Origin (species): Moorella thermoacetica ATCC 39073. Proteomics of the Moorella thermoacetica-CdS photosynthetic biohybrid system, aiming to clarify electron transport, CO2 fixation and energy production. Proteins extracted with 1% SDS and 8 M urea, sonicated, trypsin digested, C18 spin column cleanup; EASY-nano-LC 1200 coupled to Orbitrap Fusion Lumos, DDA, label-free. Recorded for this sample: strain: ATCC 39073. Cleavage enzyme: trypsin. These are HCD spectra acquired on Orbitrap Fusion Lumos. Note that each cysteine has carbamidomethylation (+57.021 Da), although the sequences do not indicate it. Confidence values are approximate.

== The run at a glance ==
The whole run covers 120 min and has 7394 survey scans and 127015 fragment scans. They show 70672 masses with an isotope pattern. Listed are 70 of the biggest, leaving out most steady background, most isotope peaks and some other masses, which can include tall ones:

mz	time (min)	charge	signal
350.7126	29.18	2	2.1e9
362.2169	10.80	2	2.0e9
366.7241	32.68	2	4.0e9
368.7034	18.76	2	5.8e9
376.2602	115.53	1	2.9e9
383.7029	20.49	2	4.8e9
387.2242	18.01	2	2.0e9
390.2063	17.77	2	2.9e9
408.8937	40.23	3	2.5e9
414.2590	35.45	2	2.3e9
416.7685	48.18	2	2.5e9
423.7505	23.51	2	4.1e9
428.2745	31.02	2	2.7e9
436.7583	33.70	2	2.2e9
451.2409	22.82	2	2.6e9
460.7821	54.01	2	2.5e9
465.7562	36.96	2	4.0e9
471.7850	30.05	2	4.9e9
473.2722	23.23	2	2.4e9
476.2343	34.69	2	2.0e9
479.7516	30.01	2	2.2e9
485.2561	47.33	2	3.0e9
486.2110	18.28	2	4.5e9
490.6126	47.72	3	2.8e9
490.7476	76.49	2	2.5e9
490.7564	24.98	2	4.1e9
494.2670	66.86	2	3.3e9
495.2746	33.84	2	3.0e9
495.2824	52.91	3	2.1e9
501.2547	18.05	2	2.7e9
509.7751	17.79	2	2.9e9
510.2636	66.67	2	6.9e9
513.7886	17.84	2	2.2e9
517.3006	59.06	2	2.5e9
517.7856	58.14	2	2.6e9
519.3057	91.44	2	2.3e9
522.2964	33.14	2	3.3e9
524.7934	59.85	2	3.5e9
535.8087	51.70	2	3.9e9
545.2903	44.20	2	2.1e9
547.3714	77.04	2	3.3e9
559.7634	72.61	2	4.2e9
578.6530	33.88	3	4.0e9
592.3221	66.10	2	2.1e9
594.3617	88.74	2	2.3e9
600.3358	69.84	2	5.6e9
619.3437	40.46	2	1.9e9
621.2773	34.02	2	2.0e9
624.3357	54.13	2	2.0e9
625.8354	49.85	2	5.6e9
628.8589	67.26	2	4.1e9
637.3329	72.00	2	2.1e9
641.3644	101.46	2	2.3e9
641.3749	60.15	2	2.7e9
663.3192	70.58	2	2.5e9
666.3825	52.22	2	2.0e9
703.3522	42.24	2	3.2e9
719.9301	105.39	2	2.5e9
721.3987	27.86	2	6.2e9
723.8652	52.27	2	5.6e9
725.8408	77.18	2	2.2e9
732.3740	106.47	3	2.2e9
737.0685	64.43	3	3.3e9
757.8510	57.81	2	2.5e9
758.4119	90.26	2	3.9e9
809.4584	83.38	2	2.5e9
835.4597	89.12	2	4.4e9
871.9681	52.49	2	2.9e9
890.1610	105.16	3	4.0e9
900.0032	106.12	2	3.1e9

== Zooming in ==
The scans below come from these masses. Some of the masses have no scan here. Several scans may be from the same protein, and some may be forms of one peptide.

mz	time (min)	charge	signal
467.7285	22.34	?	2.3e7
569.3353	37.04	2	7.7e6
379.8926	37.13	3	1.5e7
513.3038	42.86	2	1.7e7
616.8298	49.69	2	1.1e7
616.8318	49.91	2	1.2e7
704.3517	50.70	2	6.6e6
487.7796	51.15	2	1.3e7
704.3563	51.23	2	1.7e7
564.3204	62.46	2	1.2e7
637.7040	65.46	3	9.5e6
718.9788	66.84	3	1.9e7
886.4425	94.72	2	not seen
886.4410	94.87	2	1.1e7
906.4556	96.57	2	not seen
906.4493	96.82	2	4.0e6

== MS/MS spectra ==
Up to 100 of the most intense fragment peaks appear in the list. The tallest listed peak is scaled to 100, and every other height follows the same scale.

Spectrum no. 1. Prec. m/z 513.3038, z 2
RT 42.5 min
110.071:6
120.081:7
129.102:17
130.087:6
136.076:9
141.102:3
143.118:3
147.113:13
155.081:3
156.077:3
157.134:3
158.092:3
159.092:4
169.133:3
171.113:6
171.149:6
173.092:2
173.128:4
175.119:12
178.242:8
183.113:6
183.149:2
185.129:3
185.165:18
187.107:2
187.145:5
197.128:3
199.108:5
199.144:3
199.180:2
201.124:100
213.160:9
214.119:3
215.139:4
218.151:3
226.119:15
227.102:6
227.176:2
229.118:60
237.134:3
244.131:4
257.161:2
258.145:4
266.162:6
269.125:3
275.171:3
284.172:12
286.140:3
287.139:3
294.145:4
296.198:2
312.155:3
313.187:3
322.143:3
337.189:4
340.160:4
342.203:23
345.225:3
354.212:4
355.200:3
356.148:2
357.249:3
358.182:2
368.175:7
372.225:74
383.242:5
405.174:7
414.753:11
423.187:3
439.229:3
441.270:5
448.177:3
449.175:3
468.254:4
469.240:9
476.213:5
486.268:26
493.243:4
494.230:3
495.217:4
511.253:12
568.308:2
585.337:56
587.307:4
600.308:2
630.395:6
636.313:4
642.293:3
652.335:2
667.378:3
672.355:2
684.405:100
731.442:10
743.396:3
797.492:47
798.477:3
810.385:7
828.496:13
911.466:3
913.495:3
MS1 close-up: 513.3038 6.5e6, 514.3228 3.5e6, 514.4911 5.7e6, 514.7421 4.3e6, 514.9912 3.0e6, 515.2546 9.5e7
Labelled peaks:
ion	m/z
y1 +K	147.113
y2 +Q	275.171
y3 +P	372.225
y4 +N	486.268
y5 +V	585.337
y6 +V	684.405
y7 +I	797.492
b2 +DL	229.118
b3 +I	342.203
b4 +V	441.270
y1-H2O	129.102
y1-NH3	130.087
y2-H2O	257.161
y2-NH3	258.145
y3-H2O	354.212
y3-NH3	355.200
y4-H2O	468.254
y4-NH3	469.240
y5-NH3	568.308
y6-NH3	667.378
a2	201.124
IV-CO internal	185.165
LI-CO internal	199.180
IV internal	213.160
VN internal	214.119
PQ internal	226.119
LI internal	227.176
VVN internal	313.187
NPQ internal	340.160
VNPQ internal	439.229
Peptide: DLIVVNPQK (very high)
Source protein: Penicillin-binding protein 1A (Moth_1710, Q2RHS7)
Likely co-fragmented peptide: VVPTATIGIR, charge 2, m/z 513.82; its peaks: y1 175.119, b2 199.144, b3 296.198, y3 345.225, y6 630.395, y7 731.442, y8 828.496

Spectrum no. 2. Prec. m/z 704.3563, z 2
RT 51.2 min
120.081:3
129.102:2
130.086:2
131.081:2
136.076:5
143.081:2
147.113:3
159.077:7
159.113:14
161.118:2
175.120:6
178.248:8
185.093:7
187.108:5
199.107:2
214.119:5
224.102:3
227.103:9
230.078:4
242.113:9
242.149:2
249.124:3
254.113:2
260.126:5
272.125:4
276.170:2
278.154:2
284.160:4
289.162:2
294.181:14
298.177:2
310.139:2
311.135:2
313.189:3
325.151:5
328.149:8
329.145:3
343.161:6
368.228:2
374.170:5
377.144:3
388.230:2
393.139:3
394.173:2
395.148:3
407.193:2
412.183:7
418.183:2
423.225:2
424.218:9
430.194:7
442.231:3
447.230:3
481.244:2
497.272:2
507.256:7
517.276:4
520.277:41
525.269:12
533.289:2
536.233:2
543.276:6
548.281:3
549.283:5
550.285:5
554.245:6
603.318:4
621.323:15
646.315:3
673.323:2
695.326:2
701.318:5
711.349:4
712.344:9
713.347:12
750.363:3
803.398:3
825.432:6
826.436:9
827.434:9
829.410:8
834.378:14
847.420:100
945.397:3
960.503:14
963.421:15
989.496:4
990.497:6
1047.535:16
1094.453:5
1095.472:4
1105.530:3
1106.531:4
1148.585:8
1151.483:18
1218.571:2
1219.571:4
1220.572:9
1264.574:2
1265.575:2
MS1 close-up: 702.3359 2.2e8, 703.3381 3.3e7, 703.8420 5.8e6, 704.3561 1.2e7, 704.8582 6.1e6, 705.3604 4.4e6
Labelled peaks:
ion	m/z
y1 +K	147.113
y2 +F	294.181
y3 +E	423.225
y4 +P	520.277
y5 +T	621.323
y6 +E	750.363
y7 +P	847.420
y7 2+	424.218
y8 +L	960.503
y9 +S	1047.535
y10 +T	1148.585
b2 +TG	159.077
b3 +T	260.126
y1-H2O	129.102
y1-NH3	130.086
y2-H2O	276.170
y5-H2O	603.318
y7-H2O	829.410
b3-H2O	242.113
b4-H2O	343.161
b5-H2O	430.194
b6-H2O	543.276
a2	131.081
TP internal	199.107
PE internal	227.103
SLP internal	298.177
PET-H2O internal	310.139
PET internal	328.149
PEF internal	374.170
PETPE internal	554.245
PETPEF internal	701.318
imm. F	120.081
Peptide: TGTTSLPETPEFK (very high)
Source protein: Penicillin-binding protein 1A (Moth_1710, Q2RHS7)
Likely co-fragmented peptide: AALGMEMGEEVNR, charge 2, m/z 703.82; its peaks: b2 143.081, y1 175.120, y2 289.162, b4 313.189, y3 388.230, y4 517.276, y5 646.315, y7 834.378, y8 963.421, y10 1151.483, y11 1264.574

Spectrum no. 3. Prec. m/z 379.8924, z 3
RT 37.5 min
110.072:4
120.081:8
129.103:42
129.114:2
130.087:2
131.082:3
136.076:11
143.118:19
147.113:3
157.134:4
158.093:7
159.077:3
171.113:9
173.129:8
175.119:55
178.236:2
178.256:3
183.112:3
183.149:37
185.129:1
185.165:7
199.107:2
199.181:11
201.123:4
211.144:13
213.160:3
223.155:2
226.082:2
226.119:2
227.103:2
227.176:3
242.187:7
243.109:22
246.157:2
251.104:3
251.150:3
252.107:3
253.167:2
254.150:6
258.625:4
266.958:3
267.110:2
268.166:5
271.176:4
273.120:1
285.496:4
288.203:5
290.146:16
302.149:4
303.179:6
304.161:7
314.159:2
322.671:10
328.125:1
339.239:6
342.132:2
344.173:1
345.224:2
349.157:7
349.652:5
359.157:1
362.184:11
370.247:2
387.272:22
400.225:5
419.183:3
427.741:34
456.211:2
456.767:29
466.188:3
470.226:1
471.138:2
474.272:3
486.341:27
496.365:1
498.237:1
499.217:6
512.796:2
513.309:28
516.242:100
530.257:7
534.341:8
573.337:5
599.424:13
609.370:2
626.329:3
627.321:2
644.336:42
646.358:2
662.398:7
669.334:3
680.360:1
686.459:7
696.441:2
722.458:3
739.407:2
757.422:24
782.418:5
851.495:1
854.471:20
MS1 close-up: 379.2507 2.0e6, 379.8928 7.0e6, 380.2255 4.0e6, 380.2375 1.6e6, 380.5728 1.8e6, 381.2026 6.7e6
Labelled peaks:
ion	m/z
y1 +R	175.119
y2 +D	290.146
y4 +PE	516.242
y4 2+	258.625
y5 +K	644.336
y5 2+	322.671
y6 +L	757.422
y7 +P	854.471
y7 2+	427.741
y7 3+	285.496
y9 2+ +GL	512.796
b2 +LG	171.113
y1-NH3	158.093
y2-NH3	273.120
y4-NH3	499.217
y5-H2O	626.329
y5-NH3 2+	314.159
y6-H2O	739.407
a2	143.118
LP-CO internal	183.149
PE-CO internal	199.107
LP internal	211.144
PE internal	227.103
LK internal	242.187
GLP internal	268.166
PLK internal	339.239
PED internal	342.132
KPED internal	470.226
PLKPED internal	680.360
imm. R	129.114
Peptide: LGLPLKPEDR (very high)
Source protein: Penicillin-binding protein 1A (Moth_1710, Q2RHS7)

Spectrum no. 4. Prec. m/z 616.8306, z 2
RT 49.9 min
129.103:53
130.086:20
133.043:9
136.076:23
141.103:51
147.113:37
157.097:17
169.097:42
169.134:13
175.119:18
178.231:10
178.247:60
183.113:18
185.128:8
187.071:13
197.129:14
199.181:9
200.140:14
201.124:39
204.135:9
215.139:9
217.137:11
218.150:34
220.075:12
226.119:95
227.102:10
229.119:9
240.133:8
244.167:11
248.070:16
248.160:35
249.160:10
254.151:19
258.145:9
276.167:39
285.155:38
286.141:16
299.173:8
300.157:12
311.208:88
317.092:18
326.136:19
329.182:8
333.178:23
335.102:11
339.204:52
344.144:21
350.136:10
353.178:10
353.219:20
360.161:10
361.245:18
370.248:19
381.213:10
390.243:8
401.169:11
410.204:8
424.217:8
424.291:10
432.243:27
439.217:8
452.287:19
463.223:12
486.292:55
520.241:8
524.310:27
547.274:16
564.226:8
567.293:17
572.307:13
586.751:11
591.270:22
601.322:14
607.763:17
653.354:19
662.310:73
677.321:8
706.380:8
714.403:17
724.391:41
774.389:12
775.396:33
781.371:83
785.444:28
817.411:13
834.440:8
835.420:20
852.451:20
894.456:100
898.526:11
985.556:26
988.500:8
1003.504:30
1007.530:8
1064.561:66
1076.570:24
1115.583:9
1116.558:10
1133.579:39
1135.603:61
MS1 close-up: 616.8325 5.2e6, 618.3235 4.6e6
Labelled peaks:
ion	m/z
y1 +K	147.113
y2 +A	218.150
y3 +D	333.178
y4 +V	432.243
y5 +D	547.274
y7 +YA	781.371
y8 +I	894.456
y10 +GI	1064.561
y11 +A	1135.603
b2 +PA	169.097
b3 +G	226.119
b4 +I	339.204
b5 +I	452.287
y1-H2O	129.103
y1-NH3	130.086
y2-H2O	200.140
y2-NH3	201.124
y8-NH3 2+	439.217
a2	141.103
a4	311.208
a5	424.291
ADV internal	286.141
YAD internal	350.136
ADVD internal	401.169
IYAD internal	463.223
imm. Y	136.076
Peptide: PAGIIYADVDAK (very high)
Source protein: Penicillin-binding protein 1A (Moth_1710, Q2RHS7)

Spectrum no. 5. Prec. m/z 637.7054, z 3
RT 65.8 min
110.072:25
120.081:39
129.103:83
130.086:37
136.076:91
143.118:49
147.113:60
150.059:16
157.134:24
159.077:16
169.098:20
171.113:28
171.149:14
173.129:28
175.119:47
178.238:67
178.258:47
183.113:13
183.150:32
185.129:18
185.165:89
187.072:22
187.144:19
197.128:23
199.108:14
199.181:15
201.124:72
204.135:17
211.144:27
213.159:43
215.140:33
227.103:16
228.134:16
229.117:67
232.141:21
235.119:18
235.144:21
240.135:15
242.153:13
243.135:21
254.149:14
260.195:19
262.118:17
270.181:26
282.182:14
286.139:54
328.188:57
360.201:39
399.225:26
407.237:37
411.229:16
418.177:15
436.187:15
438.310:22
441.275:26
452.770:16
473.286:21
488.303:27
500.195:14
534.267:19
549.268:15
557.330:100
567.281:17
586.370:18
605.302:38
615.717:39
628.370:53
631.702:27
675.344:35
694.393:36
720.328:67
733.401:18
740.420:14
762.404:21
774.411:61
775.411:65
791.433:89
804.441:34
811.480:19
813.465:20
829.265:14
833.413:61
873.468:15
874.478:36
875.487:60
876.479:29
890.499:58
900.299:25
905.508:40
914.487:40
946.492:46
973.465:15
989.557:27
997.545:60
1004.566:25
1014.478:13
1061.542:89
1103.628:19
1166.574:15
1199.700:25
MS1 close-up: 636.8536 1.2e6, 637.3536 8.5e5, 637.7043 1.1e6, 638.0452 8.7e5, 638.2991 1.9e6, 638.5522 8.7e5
Labelled peaks:
ion	m/z
y1 +K	147.113
y5	557.330
y6 +A	628.370
y7 +Y	791.433
y8 +V	890.499
y9 +V	989.557
y11 +PL	1199.700
y1-H2O	129.103
y1-NH3	130.086
y7-NH3	774.411
y8-NH3	873.468
b6-NH3	567.281
b7-H2O	694.393
b9-NH3	905.508
b9-H2O 2+	452.770
b10-NH3	1004.566
b11-NH3	1103.628
b17-NH3 2+	874.478
precursor-H2O 3+	631.702
APA internal	240.135
PAL internal	282.182
KPLV internal	438.310
imm. Y	136.076
Peptide: QPGSTIKPLVVYAPALEK (high)
Source protein: Penicillin-binding protein 1A (Moth_1710, Q2RHS7)

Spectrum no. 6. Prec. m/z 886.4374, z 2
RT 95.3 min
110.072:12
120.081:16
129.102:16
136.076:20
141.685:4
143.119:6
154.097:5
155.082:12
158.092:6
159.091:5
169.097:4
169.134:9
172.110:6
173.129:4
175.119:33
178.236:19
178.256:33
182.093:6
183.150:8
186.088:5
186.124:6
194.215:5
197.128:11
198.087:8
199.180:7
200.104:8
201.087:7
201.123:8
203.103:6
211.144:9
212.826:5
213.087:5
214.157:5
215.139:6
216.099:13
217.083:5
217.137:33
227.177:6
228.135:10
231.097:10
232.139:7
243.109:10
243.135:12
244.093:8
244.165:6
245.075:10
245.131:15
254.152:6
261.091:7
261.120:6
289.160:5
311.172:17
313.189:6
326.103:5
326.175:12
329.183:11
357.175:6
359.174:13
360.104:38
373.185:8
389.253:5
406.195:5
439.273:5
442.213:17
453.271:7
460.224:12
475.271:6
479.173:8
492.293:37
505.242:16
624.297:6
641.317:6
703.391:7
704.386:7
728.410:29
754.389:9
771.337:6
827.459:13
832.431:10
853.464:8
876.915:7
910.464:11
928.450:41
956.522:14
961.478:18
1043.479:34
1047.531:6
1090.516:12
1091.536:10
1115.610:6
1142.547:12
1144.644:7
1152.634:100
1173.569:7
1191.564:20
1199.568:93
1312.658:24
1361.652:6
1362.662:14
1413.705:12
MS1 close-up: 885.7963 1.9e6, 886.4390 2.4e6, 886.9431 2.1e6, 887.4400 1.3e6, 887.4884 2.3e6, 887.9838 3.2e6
Labelled peaks:
ion	m/z
y1 +R	175.119
y4 +FGL	492.293
y8	928.450
y9 +D	1043.479
y10 +V	1142.547
y11 +G	1199.568
y12 +I	1312.658
y13 +T	1413.705
b2 +ML	245.131
b3 +N	359.174
b4 +T	460.224
y1-NH3	158.092
y4-NH3	475.271
b4-H2O	442.213
a2	217.137
LNT-H2O internal	311.172
LNT internal	329.183
imm. F	120.081
imm. Y	136.076
Peptide: MLNTIGVDTGYDFGLR (very high)
Source protein: Penicillin-binding protein 1A (Moth_1710, Q2RHS7)

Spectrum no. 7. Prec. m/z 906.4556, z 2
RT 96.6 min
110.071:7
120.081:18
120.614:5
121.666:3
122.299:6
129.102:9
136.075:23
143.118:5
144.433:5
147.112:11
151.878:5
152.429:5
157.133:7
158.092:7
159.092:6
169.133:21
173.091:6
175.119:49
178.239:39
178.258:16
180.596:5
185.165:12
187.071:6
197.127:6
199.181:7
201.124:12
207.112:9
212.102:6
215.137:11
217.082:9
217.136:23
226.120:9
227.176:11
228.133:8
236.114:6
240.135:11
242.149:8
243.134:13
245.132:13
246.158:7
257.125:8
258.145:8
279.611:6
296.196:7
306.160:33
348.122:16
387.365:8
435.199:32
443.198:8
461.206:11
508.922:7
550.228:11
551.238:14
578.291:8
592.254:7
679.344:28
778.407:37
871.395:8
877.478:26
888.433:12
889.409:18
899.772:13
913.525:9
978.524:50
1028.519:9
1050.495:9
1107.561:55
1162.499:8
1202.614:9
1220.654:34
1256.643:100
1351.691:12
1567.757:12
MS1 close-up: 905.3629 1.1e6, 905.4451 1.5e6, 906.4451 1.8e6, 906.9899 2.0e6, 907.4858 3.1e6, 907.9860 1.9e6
Labelled peaks:
ion	m/z
y1 +R	175.119
y6	578.291
y7 +T	679.344
y8 +V	778.407
y9 +V	877.478
y10 +T	978.524
y11 +E	1107.561
y12 +L	1220.654
y13 +M	1351.691
y15 +TD	1567.757
b2 +LM	245.132
b4 +TD	461.206
b5 +M	592.254
y1-NH3	158.092
b4-H2O	443.198
a2	217.136
MTD internal	348.122
Peptide: LMTDMLETVVTSGTGTR (high)
Source protein: Penicillin-binding protein 1A (Moth_1710, Q2RHS7)

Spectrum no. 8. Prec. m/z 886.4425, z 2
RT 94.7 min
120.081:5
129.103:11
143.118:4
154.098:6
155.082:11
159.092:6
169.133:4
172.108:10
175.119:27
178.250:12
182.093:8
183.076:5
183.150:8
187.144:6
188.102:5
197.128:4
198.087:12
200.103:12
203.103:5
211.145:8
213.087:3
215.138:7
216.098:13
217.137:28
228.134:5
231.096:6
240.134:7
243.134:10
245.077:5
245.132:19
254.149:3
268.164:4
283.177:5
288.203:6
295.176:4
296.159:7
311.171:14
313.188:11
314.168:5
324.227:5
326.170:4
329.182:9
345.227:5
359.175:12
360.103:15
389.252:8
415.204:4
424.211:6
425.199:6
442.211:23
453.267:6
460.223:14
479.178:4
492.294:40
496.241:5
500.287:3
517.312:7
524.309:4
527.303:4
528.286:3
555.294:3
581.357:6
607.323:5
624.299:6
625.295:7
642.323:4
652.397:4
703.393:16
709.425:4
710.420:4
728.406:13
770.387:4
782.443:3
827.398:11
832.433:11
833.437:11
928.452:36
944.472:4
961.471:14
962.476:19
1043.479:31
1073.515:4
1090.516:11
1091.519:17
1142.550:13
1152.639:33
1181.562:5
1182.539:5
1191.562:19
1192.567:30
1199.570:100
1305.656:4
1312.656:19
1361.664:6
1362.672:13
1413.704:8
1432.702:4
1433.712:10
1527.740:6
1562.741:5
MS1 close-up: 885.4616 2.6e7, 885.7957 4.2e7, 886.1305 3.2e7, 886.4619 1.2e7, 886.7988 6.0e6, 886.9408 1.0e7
Same precursor as scan 6. Shared peaks include that scan's y1, y4, y8, y9, y10, y11, y12 and y13.
Labelled peaks:
ion	m/z
y1 +R	175.119
y2 +L	288.203
y3 +G	345.227
y4 +F	492.294
y5 +D	607.323
y6 +Y	770.387
y7 +G	827.398
y8 +T	928.452
y9 +D	1043.479
y10 +V	1142.550
y11 +G	1199.570
y12 +I	1312.656
y13 +T	1413.704
y14 +N	1527.740
b2 +ML	245.132
b3 +N	359.175
b4 +T	460.223
y11-H2O	1181.562
y11-NH3	1182.539
b4-H2O	442.211
b5-H2O	555.294
a2	217.137
TI-CO internal	187.144
NT-CO internal	188.102
TI-H2O internal	197.128
NT-H2O internal	198.087
TI internal	215.138
NT internal	216.098
LN internal	228.134
LNT-H2O internal	311.171
LNT internal	329.182
imm. F	120.081
Peptide: MLNTIGVDTGYDFGLR (very high)
Source protein: Penicillin-binding protein 1A (Moth_1710, Q2RHS7)
Likely co-fragmented peptide: QALEAEKPLLEAGLTEEEWQTLR, charge 3, m/z 885.46; its peaks: b2 200.103, b3 313.188, y3 389.252, y4 517.312, y5 703.393, y6 832.433, y7 961.471, y8 1090.516, y9 1191.562, y11 1361.664, y12 1432.702

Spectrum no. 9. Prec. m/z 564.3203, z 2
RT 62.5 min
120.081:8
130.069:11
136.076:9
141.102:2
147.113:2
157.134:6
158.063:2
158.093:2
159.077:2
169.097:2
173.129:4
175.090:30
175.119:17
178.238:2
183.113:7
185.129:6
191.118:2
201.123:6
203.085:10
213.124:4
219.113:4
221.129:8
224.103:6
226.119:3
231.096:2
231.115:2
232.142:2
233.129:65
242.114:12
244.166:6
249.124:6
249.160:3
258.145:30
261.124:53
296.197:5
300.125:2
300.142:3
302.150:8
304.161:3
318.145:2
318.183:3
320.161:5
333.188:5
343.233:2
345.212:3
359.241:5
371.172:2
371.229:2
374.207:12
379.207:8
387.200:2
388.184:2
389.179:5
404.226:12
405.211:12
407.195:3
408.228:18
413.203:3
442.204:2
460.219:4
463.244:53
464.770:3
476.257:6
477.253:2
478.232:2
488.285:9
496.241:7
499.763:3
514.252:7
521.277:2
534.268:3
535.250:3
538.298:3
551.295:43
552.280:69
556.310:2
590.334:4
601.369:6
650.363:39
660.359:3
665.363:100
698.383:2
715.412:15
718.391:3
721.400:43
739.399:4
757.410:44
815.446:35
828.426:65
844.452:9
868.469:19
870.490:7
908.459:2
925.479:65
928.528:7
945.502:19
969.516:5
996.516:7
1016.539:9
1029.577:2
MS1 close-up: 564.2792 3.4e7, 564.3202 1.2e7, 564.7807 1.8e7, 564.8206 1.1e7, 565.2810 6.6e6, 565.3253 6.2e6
Labelled peaks:
ion	m/z
y1 +K	147.113
y2 +P	244.166
y3 +T	345.212
y6 +SDL	660.359
y7 +P	757.410
y7 2+	379.207
y8 +L	870.490
b3 +SGL	258.145
b4 +L	371.229
y7-H2O	739.399
a4	343.233
Peptide: SGLLPSDLTPK (high)
Source protein: Penicillin-binding protein 1A (Moth_1710, Q2RHS7)
Likely co-fragmented peptide: MAPYIFTER, charge 2, m/z 564.28; its peaks: y1 175.119, b2 203.085, y2 304.161, y3 405.211, y4 552.280, y5 665.363, y6 828.426, y7 925.479, y8 996.516

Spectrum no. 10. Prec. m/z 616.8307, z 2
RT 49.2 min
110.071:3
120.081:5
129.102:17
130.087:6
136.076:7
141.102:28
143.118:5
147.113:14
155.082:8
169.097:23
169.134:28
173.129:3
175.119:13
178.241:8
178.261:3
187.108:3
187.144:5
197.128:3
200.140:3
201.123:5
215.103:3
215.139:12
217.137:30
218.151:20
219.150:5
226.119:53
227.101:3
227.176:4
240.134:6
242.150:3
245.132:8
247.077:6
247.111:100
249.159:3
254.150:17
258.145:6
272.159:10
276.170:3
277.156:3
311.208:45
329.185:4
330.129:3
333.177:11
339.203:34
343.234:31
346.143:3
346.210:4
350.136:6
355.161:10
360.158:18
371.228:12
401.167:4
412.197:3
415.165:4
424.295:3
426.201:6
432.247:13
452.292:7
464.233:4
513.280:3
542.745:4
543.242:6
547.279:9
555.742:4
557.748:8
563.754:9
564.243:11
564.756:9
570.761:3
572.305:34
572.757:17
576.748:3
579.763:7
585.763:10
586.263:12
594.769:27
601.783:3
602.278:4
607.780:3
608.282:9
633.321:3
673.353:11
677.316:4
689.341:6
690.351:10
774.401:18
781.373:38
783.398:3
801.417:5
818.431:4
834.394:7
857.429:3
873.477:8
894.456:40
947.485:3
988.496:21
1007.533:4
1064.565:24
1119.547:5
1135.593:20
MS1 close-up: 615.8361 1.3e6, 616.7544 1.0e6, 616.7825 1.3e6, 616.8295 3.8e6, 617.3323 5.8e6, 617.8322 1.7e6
Same precursor as scan 4. The peaks in common include that scan's y2, y3, y4, y5, y7, y8, y10 and y11.
Labelled peaks:
ion	m/z
y1 +K	147.113
y2 +A	218.151
y3 +D	333.177
y4 +V	432.247
y5 +D	547.279
y7 +YA	781.373
y8 +I	894.456
y9 +I	1007.533
y10 +G	1064.565
y11 +A	1135.593
b2 +PA	169.097
b3 +G	226.119
b4 +I	339.203
b5 +I	452.292
b8 +YAD	801.417
y1-H2O	129.102
y1-NH3	130.087
y2-H2O	200.140
y2-NH3	201.123
b8-H2O	783.398
a2	141.102
a4	311.208
a5	424.295
AGI internal	242.150
DVD internal	330.129
YAD internal	350.136
ADVD internal	401.167
imm. Y	136.076
Peptide: PAGIIYADVDAK (very high)
Source protein: Penicillin-binding protein 1A (Moth_1710, Q2RHS7)

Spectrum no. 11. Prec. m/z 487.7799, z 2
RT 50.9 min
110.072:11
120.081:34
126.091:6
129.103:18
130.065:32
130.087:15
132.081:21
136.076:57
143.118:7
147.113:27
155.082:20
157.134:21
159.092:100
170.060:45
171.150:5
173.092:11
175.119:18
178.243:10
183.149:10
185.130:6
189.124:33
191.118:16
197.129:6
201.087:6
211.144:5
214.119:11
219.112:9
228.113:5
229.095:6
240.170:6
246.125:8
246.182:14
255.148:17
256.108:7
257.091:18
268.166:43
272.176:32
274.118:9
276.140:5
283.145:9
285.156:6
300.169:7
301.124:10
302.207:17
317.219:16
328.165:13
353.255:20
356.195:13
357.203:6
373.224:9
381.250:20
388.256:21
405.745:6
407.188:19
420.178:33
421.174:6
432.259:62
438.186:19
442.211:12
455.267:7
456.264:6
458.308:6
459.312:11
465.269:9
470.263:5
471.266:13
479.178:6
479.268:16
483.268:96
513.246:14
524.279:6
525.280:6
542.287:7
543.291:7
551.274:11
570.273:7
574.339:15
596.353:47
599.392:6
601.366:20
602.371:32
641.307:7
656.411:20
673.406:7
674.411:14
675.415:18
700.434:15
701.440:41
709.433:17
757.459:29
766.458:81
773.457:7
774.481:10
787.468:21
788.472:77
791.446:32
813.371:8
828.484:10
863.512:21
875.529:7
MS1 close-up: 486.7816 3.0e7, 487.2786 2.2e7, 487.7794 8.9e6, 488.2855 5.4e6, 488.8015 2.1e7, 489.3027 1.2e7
Labelled peaks:
ion	m/z
y1 +K	147.113
y2 +V	246.182
y3 +A	317.219
y4 +A	388.256
y6 +NV	601.366
y7 +V	700.434
y8 +S	787.468
b2 +WS	274.118
y1-H2O	129.103
y1-NH3	130.087
b2-H2O	256.108
a2	246.125
imm. W	159.092
y6 13C	602.371
y7 13C	701.440
y8 13C	788.472
Peptide: WSVNVAAVK selected as M+1 (high)
Source protein: Penicillin-binding protein 1A (Moth_1710, Q2RHS7)

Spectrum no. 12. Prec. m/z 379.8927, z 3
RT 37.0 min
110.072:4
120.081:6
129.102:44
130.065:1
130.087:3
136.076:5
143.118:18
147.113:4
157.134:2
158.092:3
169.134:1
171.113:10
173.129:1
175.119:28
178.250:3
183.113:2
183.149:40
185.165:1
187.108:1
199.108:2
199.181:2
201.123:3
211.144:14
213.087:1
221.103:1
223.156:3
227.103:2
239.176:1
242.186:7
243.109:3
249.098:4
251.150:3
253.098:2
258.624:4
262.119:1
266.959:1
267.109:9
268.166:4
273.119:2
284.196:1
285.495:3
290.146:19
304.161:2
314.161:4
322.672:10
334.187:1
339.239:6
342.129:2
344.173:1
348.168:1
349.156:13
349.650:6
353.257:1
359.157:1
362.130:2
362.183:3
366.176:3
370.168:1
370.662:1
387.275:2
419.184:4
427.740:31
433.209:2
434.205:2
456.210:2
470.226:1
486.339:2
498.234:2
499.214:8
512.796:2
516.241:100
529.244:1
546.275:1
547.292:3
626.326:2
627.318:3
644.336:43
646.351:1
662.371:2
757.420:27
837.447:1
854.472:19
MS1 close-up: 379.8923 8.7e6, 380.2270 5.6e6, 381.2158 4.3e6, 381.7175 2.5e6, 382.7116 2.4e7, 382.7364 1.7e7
The same precursor as scan 3 and at about the same time. The peaks in common include scan 3's y4 2+, y5, y5 2+, y6, y7, y7 2+, y7 3+ and y9 2+.
Labelled peaks:
ion	m/z
y1 +R	175.119
y2 +D	290.146
y4 +PE	516.241
y4 2+	258.624
y5 +K	644.336
y5 2+	322.672
y6 +L	757.420
y7 +P	854.472
y7 2+	427.740
y7 3+	285.495
y9 2+ +GL	512.796
b2 +LG	171.113
b3 +L	284.196
y1-NH3	158.092
y2-NH3	273.119
y4-H2O	498.234
y4-NH3	499.214
y5-H2O	626.326
y5-NH3 2+	314.161
y7-NH3	837.447
a2	143.118
LP-CO internal	183.149
PE-CO internal	199.108
LP internal	211.144
PE internal	227.103
LK internal	242.186
GLP internal	268.166
PLK internal	339.239
PED internal	342.129
KPED internal	470.226
Peptide: LGLPLKPEDR (very high)
Source protein: Penicillin-binding protein 1A (Moth_1710, Q2RHS7)

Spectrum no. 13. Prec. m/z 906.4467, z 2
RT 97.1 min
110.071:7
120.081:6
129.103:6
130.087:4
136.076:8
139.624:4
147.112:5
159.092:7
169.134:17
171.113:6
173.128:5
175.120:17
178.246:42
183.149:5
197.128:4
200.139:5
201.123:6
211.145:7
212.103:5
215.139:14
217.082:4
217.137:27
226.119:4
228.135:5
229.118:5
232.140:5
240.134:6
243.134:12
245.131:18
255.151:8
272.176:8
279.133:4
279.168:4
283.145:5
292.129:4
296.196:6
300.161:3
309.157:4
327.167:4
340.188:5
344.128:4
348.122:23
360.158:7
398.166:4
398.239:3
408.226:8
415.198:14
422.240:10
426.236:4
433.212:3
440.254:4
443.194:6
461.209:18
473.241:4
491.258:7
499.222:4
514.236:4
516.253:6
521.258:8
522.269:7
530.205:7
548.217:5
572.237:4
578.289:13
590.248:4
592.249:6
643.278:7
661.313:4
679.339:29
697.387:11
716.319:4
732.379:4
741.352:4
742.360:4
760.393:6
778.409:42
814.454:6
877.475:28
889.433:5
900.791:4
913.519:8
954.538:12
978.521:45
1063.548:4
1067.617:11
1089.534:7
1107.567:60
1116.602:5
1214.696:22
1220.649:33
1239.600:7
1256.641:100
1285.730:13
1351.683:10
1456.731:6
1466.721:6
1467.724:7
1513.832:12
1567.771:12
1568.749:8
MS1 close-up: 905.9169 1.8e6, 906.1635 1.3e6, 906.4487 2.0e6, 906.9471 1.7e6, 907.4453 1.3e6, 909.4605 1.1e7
Same precursor as scan 7. The peaks in common include scan 7's y7, y8, y9, y10, y11, y12, y13 and y15.
Labelled peaks:
ion	m/z
y1 +R	175.120
y5	491.258
y6 +S	578.289
y7 +T	679.339
y8 +V	778.409
y9 +V	877.475
y10 +T	978.521
y11 +E	1107.567
y12 +L	1220.649
y13 +M	1351.683
y14 +D	1466.721
y15 +T	1567.771
b2 +LM	245.131
b4 +TD	461.209
b5 +M	592.249
y8-H2O	760.393
b4-H2O	443.194
a2	217.137
a4	433.212
MTD internal	348.122
DML internal	360.158
y14 13C	1467.724
Peptide: LMTDMLETVVTSGTGTR (very high)
Source protein: Penicillin-binding protein 1A (Moth_1710, Q2RHS7)

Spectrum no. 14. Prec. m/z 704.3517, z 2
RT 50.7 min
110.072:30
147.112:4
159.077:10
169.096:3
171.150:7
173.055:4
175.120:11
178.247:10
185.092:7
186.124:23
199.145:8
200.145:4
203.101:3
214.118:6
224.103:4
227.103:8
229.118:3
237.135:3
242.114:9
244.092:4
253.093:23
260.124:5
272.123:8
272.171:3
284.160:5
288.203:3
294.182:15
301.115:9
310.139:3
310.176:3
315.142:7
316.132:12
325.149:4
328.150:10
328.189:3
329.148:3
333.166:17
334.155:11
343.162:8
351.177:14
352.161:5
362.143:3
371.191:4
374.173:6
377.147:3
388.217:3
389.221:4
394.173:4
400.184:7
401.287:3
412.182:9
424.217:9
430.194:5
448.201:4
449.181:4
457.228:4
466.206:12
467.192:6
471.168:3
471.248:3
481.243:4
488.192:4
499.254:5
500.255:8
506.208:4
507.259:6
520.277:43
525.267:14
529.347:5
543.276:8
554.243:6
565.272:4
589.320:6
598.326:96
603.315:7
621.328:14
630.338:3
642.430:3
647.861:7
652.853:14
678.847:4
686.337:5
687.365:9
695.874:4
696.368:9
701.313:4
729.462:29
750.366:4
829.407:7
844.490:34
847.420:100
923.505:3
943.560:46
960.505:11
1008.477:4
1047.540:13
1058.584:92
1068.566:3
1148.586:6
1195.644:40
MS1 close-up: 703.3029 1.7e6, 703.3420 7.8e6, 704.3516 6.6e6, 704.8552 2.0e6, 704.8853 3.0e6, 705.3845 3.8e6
The same precursor as scan 2 and at about the same time. Shared peaks include that scan's y4, y5, y6, y7, y7 2+, y8, y9 and y10.
Labelled peaks:
ion	m/z
y1 +K	147.112
y2 +F	294.182
y4 +PE	520.277
y5 +T	621.328
y6 +E	750.366
y7 +P	847.420
y7 2+	424.217
y8 +L	960.505
y9 +S	1047.540
y10 +T	1148.586
b2 +TG	159.077
b3 +T	260.124
b5 +TS	448.201
y5-H2O	603.315
y7-H2O	829.407
b3-H2O	242.114
b4-H2O	343.162
b5-H2O	430.194
b6-H2O	543.276
PET-H2O internal	310.139
PET internal	328.150
PEF internal	374.173
PETPE internal	554.243
PETPEF internal	701.313
Peptide: TGTTSLPETPEFK (very high)
Source protein: Penicillin-binding protein 1A (Moth_1710, Q2RHS7)

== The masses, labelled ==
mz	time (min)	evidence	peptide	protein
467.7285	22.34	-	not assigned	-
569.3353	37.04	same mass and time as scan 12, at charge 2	LGLPLKPEDR	Penicillin-binding protein 1A (Q2RHS7)
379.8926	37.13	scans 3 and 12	LGLPLKPEDR	Penicillin-binding protein 1A (Q2RHS7)
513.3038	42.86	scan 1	DLIVVNPQK	Penicillin-binding protein 1A (Q2RHS7)
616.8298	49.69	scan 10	PAGIIYADVDAK	Penicillin-binding protein 1A (Q2RHS7)
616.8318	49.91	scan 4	PAGIIYADVDAK	Penicillin-binding protein 1A (Q2RHS7)
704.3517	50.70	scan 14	TGTTSLPETPEFK	Penicillin-binding protein 1A (Q2RHS7)
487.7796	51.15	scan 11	WSVNVAAVK selected as M+1	Penicillin-binding protein 1A (Q2RHS7)
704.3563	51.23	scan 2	TGTTSLPETPEFK	Penicillin-binding protein 1A (Q2RHS7)
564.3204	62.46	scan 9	SGLLPSDLTPK	Penicillin-binding protein 1A (Q2RHS7)
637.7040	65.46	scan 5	QPGSTIKPLVVYAPALEK	Penicillin-binding protein 1A (Q2RHS7)
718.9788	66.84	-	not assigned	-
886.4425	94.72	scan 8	MLNTIGVDTGYDFGLR	Penicillin-binding protein 1A (Q2RHS7)
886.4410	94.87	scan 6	MLNTIGVDTGYDFGLR	Penicillin-binding protein 1A (Q2RHS7)
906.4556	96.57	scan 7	LMTDMLETVVTSGTGTR	Penicillin-binding protein 1A (Q2RHS7)
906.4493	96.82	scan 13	LMTDMLETVVTSGTGTR	Penicillin-binding protein 1A (Q2RHS7)

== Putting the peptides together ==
- Scans 1, 2, 3, 4, 5, 6, 7, 8, 9, 10, 11, 12, 13 and 14: 9 peptides of Penicillin-binding protein 1A (Moth_1710, Q2RHS7). These scans cover residues 375-392, 435-469, 516-524, 535-551, 562-574 and 640-662 of its 905 residues.